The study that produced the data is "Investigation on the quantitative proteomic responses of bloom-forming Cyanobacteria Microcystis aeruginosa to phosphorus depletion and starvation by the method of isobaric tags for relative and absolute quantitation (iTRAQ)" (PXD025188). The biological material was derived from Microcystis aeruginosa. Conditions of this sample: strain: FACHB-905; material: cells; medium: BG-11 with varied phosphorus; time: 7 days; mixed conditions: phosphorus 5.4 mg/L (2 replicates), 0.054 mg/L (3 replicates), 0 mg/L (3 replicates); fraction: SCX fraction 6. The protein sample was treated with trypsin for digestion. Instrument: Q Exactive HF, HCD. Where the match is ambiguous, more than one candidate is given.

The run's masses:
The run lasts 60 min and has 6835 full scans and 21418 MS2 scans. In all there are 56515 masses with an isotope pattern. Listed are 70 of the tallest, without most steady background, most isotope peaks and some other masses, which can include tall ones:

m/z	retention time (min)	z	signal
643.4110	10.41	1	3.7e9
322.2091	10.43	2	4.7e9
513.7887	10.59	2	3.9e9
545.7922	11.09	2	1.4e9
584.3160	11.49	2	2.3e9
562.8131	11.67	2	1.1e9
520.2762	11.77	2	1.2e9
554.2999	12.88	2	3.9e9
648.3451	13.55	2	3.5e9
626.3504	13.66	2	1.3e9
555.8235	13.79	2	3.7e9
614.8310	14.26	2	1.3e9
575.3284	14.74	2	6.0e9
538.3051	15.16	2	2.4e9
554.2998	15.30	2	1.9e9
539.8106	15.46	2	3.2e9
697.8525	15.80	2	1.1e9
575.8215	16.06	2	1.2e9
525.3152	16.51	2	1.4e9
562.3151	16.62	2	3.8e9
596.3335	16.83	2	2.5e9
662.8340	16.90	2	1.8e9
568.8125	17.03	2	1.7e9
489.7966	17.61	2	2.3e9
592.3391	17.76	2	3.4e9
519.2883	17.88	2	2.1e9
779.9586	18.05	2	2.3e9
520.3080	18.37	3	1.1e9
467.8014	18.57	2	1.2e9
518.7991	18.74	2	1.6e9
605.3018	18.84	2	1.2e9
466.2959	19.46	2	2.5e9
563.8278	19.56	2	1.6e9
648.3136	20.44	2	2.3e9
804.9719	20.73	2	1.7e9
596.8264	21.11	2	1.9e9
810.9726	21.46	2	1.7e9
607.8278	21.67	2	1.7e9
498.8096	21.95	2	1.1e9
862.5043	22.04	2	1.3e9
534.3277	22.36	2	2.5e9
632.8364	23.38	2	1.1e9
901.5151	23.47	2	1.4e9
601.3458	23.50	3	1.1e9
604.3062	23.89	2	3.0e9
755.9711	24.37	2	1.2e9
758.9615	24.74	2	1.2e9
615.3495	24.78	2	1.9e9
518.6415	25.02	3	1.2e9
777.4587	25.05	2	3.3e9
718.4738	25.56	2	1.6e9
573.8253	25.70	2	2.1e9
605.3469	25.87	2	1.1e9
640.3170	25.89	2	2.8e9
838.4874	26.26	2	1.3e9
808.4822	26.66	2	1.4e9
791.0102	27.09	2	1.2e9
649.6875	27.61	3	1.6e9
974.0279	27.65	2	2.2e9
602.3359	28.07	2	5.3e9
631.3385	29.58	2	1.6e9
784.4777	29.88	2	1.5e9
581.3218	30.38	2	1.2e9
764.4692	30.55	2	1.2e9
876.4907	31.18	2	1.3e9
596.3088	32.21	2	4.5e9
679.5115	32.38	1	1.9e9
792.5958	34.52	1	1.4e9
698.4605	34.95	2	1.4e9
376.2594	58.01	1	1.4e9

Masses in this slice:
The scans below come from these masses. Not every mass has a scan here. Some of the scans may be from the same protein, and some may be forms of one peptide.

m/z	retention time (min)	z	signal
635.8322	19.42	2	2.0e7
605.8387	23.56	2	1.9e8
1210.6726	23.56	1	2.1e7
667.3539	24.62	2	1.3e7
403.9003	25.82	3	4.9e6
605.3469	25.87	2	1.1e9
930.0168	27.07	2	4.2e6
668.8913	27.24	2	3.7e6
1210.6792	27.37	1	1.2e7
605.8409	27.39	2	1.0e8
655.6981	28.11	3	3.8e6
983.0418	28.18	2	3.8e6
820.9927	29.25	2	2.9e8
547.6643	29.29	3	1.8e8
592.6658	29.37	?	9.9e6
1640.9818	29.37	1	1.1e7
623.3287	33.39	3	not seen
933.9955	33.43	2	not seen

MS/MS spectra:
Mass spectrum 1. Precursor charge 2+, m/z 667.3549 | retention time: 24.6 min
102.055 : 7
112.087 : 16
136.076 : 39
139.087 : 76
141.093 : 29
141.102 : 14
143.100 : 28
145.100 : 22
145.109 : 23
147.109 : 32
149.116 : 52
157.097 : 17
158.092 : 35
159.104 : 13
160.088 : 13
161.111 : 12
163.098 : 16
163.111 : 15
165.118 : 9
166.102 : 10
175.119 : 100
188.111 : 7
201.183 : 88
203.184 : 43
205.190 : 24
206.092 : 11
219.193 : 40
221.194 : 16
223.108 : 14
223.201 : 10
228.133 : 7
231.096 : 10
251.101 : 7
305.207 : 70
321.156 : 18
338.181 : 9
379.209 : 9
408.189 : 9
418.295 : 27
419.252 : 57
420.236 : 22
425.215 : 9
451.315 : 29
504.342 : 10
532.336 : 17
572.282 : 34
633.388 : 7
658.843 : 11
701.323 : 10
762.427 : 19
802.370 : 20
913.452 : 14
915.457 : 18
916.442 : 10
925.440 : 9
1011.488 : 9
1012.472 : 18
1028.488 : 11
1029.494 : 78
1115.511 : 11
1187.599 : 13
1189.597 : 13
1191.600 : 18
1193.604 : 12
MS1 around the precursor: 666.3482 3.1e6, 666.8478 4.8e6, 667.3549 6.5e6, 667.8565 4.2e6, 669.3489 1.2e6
Ranked matches:
1) (+304.21)-NLTEFSYR (confidence 99%)
Protein: L-threonine dehydratase (ilvA, B0JKS6)
Ion assignments:
y1 175.119
y2 338.181
y3 425.215
y4 572.282
y5 701.323
y6 802.370
y7 915.457
b1 419.252
b2 532.336
b3 633.388
b4 762.427
y1-NH3 158.092
y2-NH3 321.156
y3-NH3 408.189
a2 504.342
precursor-NH3++ 658.843
immonium E 102.055
immonium R-NH3 112.087
immonium Y 136.076

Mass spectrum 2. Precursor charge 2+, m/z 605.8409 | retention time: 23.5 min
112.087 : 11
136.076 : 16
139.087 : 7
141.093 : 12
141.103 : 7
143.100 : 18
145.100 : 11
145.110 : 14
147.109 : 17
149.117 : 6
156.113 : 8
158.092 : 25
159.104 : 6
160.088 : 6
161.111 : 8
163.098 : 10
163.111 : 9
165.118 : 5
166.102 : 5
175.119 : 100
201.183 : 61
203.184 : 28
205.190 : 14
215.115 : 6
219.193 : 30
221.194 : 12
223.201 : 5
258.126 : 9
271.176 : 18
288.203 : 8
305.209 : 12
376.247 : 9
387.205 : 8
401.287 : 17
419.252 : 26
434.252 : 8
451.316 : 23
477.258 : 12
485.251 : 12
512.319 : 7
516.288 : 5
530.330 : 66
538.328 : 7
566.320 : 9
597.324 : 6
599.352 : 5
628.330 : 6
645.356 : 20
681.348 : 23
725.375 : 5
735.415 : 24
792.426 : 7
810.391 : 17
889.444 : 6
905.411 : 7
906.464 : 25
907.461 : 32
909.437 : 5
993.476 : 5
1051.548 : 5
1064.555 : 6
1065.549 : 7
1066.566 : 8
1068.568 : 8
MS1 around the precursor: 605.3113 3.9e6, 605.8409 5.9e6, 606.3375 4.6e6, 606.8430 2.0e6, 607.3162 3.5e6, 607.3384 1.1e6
Ranked matches:
1) (+304.21)-NFN(+0.98)EILR (confidence 90%)
2) (+304.21)-NFN(+0.98)ELLR (confidence 5%)
I/L variants: identical fragment masses.
Protein: Peroxiredoxin (MAE_36510, B0JNP3)
Ion assignments for the leading candidate:
y1 175.119
y2 288.203
y3 401.287
y4 530.330
y5 645.356
y6 792.426
b1 419.252
b2 566.320
b3 681.348
b4 810.391
y1-NH3 158.092
y2-NH3 271.176
y4-H2O 512.319
y5-NH3 628.330
a2 538.328
precursor-NH3++ 597.324
immonium R-NH3 112.087

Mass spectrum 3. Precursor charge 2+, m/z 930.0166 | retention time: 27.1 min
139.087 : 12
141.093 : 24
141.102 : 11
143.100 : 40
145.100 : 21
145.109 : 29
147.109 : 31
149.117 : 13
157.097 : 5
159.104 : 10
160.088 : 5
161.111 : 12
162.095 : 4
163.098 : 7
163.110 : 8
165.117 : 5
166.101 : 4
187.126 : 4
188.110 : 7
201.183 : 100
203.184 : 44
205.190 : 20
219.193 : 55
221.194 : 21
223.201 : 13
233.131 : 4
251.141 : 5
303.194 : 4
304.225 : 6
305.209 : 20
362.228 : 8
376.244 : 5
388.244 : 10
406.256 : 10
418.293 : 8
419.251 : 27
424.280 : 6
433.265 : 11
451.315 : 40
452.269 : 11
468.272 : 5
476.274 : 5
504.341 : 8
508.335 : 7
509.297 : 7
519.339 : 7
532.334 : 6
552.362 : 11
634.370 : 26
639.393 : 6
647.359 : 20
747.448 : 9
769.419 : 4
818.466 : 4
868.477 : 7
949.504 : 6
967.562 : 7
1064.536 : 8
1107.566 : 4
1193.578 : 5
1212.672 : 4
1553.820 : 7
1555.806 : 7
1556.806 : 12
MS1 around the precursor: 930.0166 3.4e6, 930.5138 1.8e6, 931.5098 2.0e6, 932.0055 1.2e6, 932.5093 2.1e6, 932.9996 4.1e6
Ranked matches:
1) (+304.21)-TLDISDDELTK(+304.21) at M+1 (confidence 90%)
Protein: L-threonine dehydratase (ilvA, B0JKS6)
Ion assignments:
y1 451.315
y2 552.362
b1 406.256
b2 519.339
b3 634.370
b4 747.448
b6 949.504
b7 1064.536
b8 1193.578
cleaved tag 305.209

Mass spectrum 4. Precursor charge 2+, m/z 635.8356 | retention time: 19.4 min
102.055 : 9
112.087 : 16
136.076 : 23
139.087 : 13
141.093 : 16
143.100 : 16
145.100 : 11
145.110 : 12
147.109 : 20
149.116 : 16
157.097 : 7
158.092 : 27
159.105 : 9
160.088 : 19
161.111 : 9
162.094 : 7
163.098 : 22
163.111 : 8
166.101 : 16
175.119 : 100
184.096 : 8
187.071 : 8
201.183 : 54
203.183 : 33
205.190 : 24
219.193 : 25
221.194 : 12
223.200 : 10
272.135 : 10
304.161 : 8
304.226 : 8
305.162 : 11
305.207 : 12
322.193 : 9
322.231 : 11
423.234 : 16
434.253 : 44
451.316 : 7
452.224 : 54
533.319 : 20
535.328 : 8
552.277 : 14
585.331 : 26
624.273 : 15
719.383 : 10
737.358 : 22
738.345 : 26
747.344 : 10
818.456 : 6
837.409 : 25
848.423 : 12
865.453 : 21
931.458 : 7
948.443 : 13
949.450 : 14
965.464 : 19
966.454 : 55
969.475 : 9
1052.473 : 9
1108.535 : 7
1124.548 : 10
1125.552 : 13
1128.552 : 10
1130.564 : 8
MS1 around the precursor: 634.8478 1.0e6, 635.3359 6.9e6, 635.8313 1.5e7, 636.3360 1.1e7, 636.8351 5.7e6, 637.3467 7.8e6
Ranked matches:
1) (+304.21)-EVGEETFR (confidence 90%)
Protein: L-threonine dehydratase (ilvA, B0JKS6)
Ion assignments:
y1 175.119
y2 322.193
y3 423.234
y4 552.277
y6 738.345
y7 837.409
b1 434.253
b2 533.319
b4 719.383
b5 848.423
y1-NH3 158.092
y2-NH3 305.162
b6-H2O 931.458
immonium E 102.055
immonium R-NH3 112.087

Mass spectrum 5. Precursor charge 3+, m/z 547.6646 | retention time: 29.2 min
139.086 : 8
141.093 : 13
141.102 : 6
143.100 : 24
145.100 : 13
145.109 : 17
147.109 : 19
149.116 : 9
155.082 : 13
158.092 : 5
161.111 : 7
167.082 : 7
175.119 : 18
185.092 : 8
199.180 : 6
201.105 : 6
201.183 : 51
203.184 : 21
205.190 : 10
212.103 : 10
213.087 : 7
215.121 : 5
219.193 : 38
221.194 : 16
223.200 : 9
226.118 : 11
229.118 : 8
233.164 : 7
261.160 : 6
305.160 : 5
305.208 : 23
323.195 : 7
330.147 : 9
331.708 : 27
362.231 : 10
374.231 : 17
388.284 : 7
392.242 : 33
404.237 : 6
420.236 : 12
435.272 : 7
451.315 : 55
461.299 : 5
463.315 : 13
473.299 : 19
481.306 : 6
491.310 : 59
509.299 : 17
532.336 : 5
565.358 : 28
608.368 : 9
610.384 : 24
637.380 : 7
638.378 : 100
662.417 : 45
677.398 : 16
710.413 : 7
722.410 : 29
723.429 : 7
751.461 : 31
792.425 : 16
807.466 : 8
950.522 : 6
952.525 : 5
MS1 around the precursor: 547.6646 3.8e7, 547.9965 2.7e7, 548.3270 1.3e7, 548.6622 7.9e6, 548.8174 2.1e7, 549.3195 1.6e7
Ranked matches:
1) (+304.21)-SVFIIDPNK(+304.21) (confidence 99%)
Protein: Peroxiredoxin (MAE_36510, B0JNP3)
Ion assignments:
y1 451.315
y2 565.358
y3++ 331.708
b1 392.242
b2 491.310
b3 638.378
b4 751.461
y3-NH3++ 323.195
b2-H2O 473.299
a2 463.315
a3 610.384
internal-DP-CO 185.092
internal-PN 212.103
internal-DP 213.087
internal-ID 229.118
internal-FI-CO 233.164
internal-FI 261.160
cleaved tag 305.208

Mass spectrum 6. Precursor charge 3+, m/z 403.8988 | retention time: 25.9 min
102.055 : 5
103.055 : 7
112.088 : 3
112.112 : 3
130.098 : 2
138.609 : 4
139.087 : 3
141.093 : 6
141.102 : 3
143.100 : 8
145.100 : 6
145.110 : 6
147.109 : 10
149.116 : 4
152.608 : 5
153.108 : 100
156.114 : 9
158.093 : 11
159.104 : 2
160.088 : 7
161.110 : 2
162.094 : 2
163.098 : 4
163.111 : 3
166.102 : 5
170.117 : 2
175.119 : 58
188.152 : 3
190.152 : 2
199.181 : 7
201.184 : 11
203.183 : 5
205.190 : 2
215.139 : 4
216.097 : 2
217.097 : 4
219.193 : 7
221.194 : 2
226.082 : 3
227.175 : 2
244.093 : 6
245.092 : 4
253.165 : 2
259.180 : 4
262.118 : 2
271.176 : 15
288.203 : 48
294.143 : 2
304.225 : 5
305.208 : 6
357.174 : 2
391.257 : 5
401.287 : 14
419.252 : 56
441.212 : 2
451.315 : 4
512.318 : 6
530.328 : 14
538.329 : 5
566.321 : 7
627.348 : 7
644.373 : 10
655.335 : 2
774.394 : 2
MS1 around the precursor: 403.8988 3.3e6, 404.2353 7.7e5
Against scan 2, this peptide measures about 0.99 Da lighter. The peaks in common include that scan's b1, b2, y1, y2, y3 and y4. Moved by the same mass: that scan's y5 to 644.373.
Ranked matches:
1) (+304.21)-NFNEILR (confidence 75%)
2) (+304.21)-NFNELLR (confidence 25%)
I/L variants: identical fragment masses.
Protein: Peroxiredoxin (MAE_36510, B0JNP3)
Ion assignments for the leading candidate:
y1 175.119
y2 288.203
y3 401.287
y4 530.328
y5 644.373
b1 419.252
b2 566.321
y1-NH3 158.093
y2-NH3 271.176
y4-H2O 512.318
y5-NH3 627.348
a1 391.257
a2 538.329
internal-IL-CO 199.181
internal-NE-CO 216.097
internal-NE-H2O 226.082
internal-IL 227.175
internal-NE 244.093
internal-FN 262.118
internal-NEI 357.174
immonium E 102.055
immonium R-NH3 112.088

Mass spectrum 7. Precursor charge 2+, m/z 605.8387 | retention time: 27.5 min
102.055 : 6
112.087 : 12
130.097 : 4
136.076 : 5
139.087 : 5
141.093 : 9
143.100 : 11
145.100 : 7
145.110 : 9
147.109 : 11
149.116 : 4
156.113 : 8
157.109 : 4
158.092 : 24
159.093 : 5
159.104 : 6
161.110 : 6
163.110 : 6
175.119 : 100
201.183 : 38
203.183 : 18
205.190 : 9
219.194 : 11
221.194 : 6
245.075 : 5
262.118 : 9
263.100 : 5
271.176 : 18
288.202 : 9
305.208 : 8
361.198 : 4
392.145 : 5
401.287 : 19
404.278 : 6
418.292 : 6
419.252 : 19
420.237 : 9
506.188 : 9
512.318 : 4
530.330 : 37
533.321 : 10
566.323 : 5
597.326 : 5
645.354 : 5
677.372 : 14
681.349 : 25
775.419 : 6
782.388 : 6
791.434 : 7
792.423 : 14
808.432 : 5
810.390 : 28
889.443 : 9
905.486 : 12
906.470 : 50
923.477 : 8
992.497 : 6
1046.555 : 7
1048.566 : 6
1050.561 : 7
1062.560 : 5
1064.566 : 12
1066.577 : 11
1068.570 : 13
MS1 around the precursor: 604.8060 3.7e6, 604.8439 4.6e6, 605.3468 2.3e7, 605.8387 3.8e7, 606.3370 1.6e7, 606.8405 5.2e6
The same precursor as scan 2, but 4 min later. The peaks in common include scan 2's b3, b4, y1, y2, y3, y4, y5 and y6.
Ranked matches:
1) (+304.21)-NFN(+0.98)EILR (confidence 90%)
2) (+304.21)-NFN(+0.98)ELLR (confidence 5%)
I/L variants: identical fragment masses.
Protein: Peroxiredoxin (MAE_36510, B0JNP3)
Ion assignments for the leading candidate:
y1 175.119
y2 288.202
y3 401.287
y4 530.330
y5 645.354
y6 792.423
b1 419.252
b2 566.323
b3 681.349
b4 810.390
b5 923.477
y1-H2O 157.109
y1-NH3 158.092
y2-NH3 271.176
y4-H2O 512.318
precursor-NH3++ 597.326
internal-N(+0.98)E 245.075
internal-FN(+0.98) 263.100
internal-FN(+0.98)E 392.145
immonium E 102.055
immonium R-NH3 112.087

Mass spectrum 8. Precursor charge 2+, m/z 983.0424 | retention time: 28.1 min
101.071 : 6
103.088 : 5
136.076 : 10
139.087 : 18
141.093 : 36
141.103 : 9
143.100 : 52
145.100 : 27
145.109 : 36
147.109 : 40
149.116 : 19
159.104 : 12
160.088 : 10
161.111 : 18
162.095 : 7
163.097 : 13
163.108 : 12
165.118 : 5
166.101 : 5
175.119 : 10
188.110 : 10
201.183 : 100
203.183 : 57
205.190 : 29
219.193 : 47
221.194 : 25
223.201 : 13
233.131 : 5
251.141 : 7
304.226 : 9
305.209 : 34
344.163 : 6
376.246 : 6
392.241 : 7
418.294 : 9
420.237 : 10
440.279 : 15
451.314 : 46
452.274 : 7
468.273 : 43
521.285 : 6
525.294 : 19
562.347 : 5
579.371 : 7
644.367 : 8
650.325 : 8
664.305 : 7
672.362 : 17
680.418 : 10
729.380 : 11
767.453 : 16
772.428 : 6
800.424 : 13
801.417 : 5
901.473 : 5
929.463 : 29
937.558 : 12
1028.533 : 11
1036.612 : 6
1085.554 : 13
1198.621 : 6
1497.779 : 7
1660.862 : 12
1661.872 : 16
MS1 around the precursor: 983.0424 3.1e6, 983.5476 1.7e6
Ranked matches:
1) (+304.21)-YGFGAEVGISTQK(+304.21) (confidence 99%)
Protein: Gamma-glutamyl phosphate reductase (proA, B0JWW5)
Ion assignments:
y1 451.314
y2 579.371
y3 680.418
y4 767.453
y6 937.558
y7 1036.612
b1 468.273
b2 525.294
b3 672.362
b4 729.380
b5 800.424
b6 929.463
b7 1028.533
b8 1085.554
b9 1198.621
y2-NH3 562.347
a1 440.279
a3 644.367
a5 772.428
immonium Q 101.071
immonium Y 136.076
cleaved tag 305.209

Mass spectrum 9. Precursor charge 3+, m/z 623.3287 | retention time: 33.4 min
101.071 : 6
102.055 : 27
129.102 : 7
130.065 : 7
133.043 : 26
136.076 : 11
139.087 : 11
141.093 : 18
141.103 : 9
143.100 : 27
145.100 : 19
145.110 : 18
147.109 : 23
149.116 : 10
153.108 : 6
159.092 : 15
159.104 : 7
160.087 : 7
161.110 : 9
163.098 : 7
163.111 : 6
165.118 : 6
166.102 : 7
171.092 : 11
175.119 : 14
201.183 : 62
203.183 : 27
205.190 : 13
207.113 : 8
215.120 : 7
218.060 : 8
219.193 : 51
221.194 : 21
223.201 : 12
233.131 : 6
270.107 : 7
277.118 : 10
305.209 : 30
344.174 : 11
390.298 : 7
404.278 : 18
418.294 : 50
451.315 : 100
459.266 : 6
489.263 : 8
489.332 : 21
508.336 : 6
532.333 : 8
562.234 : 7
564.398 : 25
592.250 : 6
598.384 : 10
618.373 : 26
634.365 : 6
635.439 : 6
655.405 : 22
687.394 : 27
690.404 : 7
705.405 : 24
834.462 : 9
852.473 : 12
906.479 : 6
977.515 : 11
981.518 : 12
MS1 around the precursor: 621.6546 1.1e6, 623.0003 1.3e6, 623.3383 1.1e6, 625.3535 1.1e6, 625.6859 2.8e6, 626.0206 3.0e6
Ranked matches:
1) (+304.21)-LAESFEAC(+57.02)GFK(+304.21) at M+1 (confidence 99%)
Protein: L-threonine dehydratase (ilvA, B0JKS6)
Ion assignments:
y1 451.315
y2 598.384
y3 655.405
b1 418.294
b2 489.332
b3 618.373
b4 705.405
b5 852.473
b6 981.518
b4-H2O 687.394
b5-H2O 834.462
a1 390.298
immonium E 102.055
immonium C(cam) 133.043
cleaved tag 305.209

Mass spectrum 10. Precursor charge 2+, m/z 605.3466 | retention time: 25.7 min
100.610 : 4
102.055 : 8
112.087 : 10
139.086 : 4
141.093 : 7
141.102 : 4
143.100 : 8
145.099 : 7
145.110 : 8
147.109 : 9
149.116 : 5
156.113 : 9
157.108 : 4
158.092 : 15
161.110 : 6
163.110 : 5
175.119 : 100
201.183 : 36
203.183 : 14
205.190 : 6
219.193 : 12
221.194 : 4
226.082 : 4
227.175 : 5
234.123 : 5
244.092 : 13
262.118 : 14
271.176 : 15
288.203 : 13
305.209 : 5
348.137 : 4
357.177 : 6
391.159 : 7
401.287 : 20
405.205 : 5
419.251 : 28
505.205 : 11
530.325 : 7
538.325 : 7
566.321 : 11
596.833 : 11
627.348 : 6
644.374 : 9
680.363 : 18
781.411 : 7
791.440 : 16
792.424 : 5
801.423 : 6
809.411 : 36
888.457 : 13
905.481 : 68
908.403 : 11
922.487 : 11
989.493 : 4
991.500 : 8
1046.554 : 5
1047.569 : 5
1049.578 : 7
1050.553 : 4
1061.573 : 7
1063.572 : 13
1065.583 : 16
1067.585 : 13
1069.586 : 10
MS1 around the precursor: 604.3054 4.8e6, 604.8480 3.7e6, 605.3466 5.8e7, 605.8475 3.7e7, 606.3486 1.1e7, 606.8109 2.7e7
Against scan 7, the neutral mass is about 0.98 Da lighter. Recurring here: that scan's b1, b2, y1, y2, y3 and y4. Moved by the same mass: scan 7's b3 to 680.363, b4 to 809.411, b5 to 922.487, y5 to 644.374, y6 to 791.440.
Ranked matches:
1) (+304.21)-NFNEILR (confidence 75%)
2) (+304.21)-NFNELLR (confidence 25%)
I/L variants: identical fragment masses.
Protein: Peroxiredoxin (MAE_36510, B0JNP3)
Ion assignments for the leading candidate:
y1 175.119
y2 288.203
y3 401.287
y4 530.325
y5 644.374
y6 791.440
b1 419.251
b2 566.321
b3 680.363
b4 809.411
b5 922.487
y1-H2O 157.108
y1-NH3 158.092
y2-NH3 271.176
y5-NH3 627.348
b5-NH3 905.481
a2 538.325
a4 781.411
precursor-NH3++ 596.833
internal-NE-H2O 226.082
internal-IL 227.175
internal-FN-CO 234.123
internal-NE 244.092
internal-FN 262.118
internal-NEI 357.177
internal-FNE 391.159
immonium E 102.055
immonium R-NH3 112.087

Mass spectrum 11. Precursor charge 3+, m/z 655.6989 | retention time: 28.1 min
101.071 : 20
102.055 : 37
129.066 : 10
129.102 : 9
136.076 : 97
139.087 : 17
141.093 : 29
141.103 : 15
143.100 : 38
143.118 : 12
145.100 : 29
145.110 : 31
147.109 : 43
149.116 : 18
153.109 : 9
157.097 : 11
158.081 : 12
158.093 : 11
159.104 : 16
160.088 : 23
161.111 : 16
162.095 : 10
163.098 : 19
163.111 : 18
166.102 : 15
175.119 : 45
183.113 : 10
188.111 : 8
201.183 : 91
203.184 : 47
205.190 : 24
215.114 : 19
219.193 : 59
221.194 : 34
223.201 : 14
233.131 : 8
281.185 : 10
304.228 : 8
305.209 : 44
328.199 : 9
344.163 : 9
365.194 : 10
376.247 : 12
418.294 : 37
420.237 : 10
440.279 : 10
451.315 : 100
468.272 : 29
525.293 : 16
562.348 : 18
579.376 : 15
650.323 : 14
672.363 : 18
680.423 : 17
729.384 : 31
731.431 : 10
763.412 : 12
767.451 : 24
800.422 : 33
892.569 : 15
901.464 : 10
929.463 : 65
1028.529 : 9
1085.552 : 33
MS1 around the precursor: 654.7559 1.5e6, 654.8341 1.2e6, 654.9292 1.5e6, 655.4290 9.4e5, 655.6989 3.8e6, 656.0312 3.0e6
The same neutral mass as scan 8, at another charge and at about the same time. The peaks in common include scan 8's b5, b6, b7, b8, y1, y2, y3 and y4.
Ranked matches:
1) (+304.21)-YGFGAEVGISTQK(+304.21) (confidence 99%)
Protein: Gamma-glutamyl phosphate reductase (proA, B0JWW5)
Ion assignments:
y1 451.315
y2 579.376
y3 680.423
y4 767.451
b1 468.272
b2 525.293
b3 672.363
b4 729.384
b5 800.422
b6 929.463
b7 1028.529
b8 1085.552
y2-NH3 562.348
a1 440.279
a6 901.464
immonium Q 101.071
immonium E 102.055
immonium Y 136.076
cleaved tag 305.209

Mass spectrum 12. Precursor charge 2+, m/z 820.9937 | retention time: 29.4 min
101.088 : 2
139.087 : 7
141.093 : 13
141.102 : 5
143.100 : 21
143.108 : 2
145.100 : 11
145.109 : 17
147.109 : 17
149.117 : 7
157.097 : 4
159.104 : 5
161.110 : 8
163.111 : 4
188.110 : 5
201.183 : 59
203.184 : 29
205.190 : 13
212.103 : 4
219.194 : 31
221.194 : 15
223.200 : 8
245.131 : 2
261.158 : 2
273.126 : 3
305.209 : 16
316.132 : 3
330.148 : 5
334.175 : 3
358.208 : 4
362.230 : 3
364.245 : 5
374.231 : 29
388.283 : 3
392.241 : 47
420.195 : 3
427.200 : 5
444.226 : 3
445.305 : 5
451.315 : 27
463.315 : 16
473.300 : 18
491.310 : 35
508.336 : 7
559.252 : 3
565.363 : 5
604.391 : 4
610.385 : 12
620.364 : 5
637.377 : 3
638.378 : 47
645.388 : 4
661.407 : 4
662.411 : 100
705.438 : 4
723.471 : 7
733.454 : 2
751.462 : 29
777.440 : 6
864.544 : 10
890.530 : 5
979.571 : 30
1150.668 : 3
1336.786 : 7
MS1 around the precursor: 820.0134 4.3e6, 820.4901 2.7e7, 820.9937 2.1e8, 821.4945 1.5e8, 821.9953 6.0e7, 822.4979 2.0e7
Same neutral mass as scan 5, in a different charge state and at about the same time. The peaks in common include that scan's b1, b2, b3, b4, y1 and y2.
Ranked matches:
1) (+304.21)-SVFIIDPNK(+304.21) (confidence 99%)
Protein: Peroxiredoxin (MAE_36510, B0JNP3)
Ion assignments:
y1 451.315
y2 565.363
y3 662.411
y4 777.440
y7 1150.668
b1 392.241
b2 491.310
b3 638.378
b4 751.462
b5 864.544
b6 979.571
y3-NH3 645.388
b2-H2O 473.300
b3-H2O 620.364
b4-H2O 733.454
a1 364.245
a2 463.315
a3 610.385
a4 723.471
internal-PN 212.103
internal-FI 261.158
cleaved tag 305.209

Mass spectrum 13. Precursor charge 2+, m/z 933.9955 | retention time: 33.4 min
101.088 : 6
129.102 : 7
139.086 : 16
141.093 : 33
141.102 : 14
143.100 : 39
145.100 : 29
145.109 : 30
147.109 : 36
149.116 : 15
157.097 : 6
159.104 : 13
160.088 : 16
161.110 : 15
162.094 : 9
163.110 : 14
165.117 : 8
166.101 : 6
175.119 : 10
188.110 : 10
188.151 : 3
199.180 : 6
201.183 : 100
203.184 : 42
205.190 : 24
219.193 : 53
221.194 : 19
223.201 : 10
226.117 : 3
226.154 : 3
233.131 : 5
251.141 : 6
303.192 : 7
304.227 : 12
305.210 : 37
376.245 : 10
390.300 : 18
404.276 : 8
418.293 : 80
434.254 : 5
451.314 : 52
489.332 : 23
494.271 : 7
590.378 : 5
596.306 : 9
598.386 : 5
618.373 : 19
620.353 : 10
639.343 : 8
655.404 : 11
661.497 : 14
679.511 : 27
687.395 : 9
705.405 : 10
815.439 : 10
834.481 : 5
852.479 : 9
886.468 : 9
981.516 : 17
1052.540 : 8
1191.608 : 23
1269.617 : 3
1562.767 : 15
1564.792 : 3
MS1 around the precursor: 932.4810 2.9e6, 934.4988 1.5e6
Ranked matches:
1) (+304.21)-LAESFEAC(+57.02)GFK(+304.21) (confidence 99%)
Protein: L-threonine dehydratase (ilvA, B0JKS6)
Ion assignments:
y1 451.314
y2 598.386
y3 655.404
y4 815.439
y5 886.468
b1 418.293
b2 489.332
b3 618.373
b4 705.405
b5 852.479
b6 981.516
b7 1052.540
b9 1269.617
b4-H2O 687.395
a1 390.300
a3 590.378
cleaved tag 305.210

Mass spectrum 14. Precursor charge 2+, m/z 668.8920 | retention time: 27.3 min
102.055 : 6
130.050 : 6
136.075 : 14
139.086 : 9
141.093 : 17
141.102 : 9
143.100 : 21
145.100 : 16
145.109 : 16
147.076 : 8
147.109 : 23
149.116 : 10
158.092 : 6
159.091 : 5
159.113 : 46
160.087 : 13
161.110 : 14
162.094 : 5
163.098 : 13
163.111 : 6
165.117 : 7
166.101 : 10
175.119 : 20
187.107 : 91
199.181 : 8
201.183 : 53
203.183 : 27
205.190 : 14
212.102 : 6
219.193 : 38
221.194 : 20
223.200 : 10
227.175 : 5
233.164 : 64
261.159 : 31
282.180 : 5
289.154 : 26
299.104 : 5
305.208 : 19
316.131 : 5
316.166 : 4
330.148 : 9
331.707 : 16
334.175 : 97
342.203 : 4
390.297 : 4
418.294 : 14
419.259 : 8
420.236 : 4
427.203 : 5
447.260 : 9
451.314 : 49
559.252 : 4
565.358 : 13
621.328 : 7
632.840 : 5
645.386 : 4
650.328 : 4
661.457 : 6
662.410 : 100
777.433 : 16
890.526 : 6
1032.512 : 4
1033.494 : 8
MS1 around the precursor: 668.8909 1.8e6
Relative to scan 5, this peptide measures about 304.20 Da lighter. Shared peaks include scan 5's y1 and y2. Moved by the same mass: scan 5's b2 to 187.107, b3 to 334.175, b4 to 447.260.
Ranked matches:
1) SVFIIDPNK(+304.21) (confidence 99%)
Protein: Peroxiredoxin (MAE_36510, B0JNP3)
Ion assignments:
y1 451.314
y2 565.358
y3 662.410
y4 777.433
y5 890.526
b2 187.107
b3 334.175
b4 447.260
y3-NH3 645.386
b3-H2O 316.166
a2 159.113
internal-IID 342.203

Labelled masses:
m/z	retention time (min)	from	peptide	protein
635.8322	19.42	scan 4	(+304.21)-EVGEETFR	ilvA
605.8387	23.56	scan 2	(+304.21)-NFN(+0.98)EILR	Peroxiredoxin (B0JNP3)
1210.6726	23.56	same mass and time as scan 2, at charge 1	(+304.21)-NFN(+0.98)EILR	Peroxiredoxin (B0JNP3)
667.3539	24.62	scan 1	(+304.21)-NLTEFSYR	ilvA
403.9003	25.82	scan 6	(+304.21)-NFNEILR (I or L uncertain)	Peroxiredoxin (B0JNP3)
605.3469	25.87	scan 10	(+304.21)-NFNEILR (I or L uncertain)	Peroxiredoxin (B0JNP3)
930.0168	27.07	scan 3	(+304.21)-TLDISDDELTK(+304.21) at M+1	ilvA
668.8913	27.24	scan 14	SVFIIDPNK(+304.21)	Peroxiredoxin (B0JNP3)
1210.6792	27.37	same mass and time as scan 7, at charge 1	(+304.21)-NFN(+0.98)EILR	Peroxiredoxin (B0JNP3)
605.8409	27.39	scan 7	(+304.21)-NFN(+0.98)EILR	Peroxiredoxin (B0JNP3)
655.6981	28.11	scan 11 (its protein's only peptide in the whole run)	(+304.21)-YGFGAEVGISTQK(+304.21)	proA (rests on one peptide)
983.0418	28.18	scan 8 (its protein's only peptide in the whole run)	(+304.21)-YGFGAEVGISTQK(+304.21)	proA (rests on one peptide)
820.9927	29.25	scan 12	(+304.21)-SVFIIDPNK(+304.21)	Peroxiredoxin (B0JNP3)
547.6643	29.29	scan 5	(+304.21)-SVFIIDPNK(+304.21)	Peroxiredoxin (B0JNP3)
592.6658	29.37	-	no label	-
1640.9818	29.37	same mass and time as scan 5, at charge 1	(+304.21)-SVFIIDPNK(+304.21)	Peroxiredoxin (B0JNP3)
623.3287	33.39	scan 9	(+304.21)-LAESFEAC(+57.02)GFK(+304.21) at M+1	ilvA
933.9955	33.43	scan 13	(+304.21)-LAESFEAC(+57.02)GFK(+304.21)	ilvA

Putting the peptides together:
- Scans 1, 3, 4, 9 and 13: 4 peptides of L-threonine dehydratase (ilvA, B0JKS6). These scans cover residues 236-243, 353-360 and 384-405 of its 503 residues.
- Scans 2, 5, 6, 7, 10, 12 and 14: 2 peptides of Peroxiredoxin (MAE_36510, B0JNP3). These scans cover residues 123-131 and 146-152 of its 211 residues.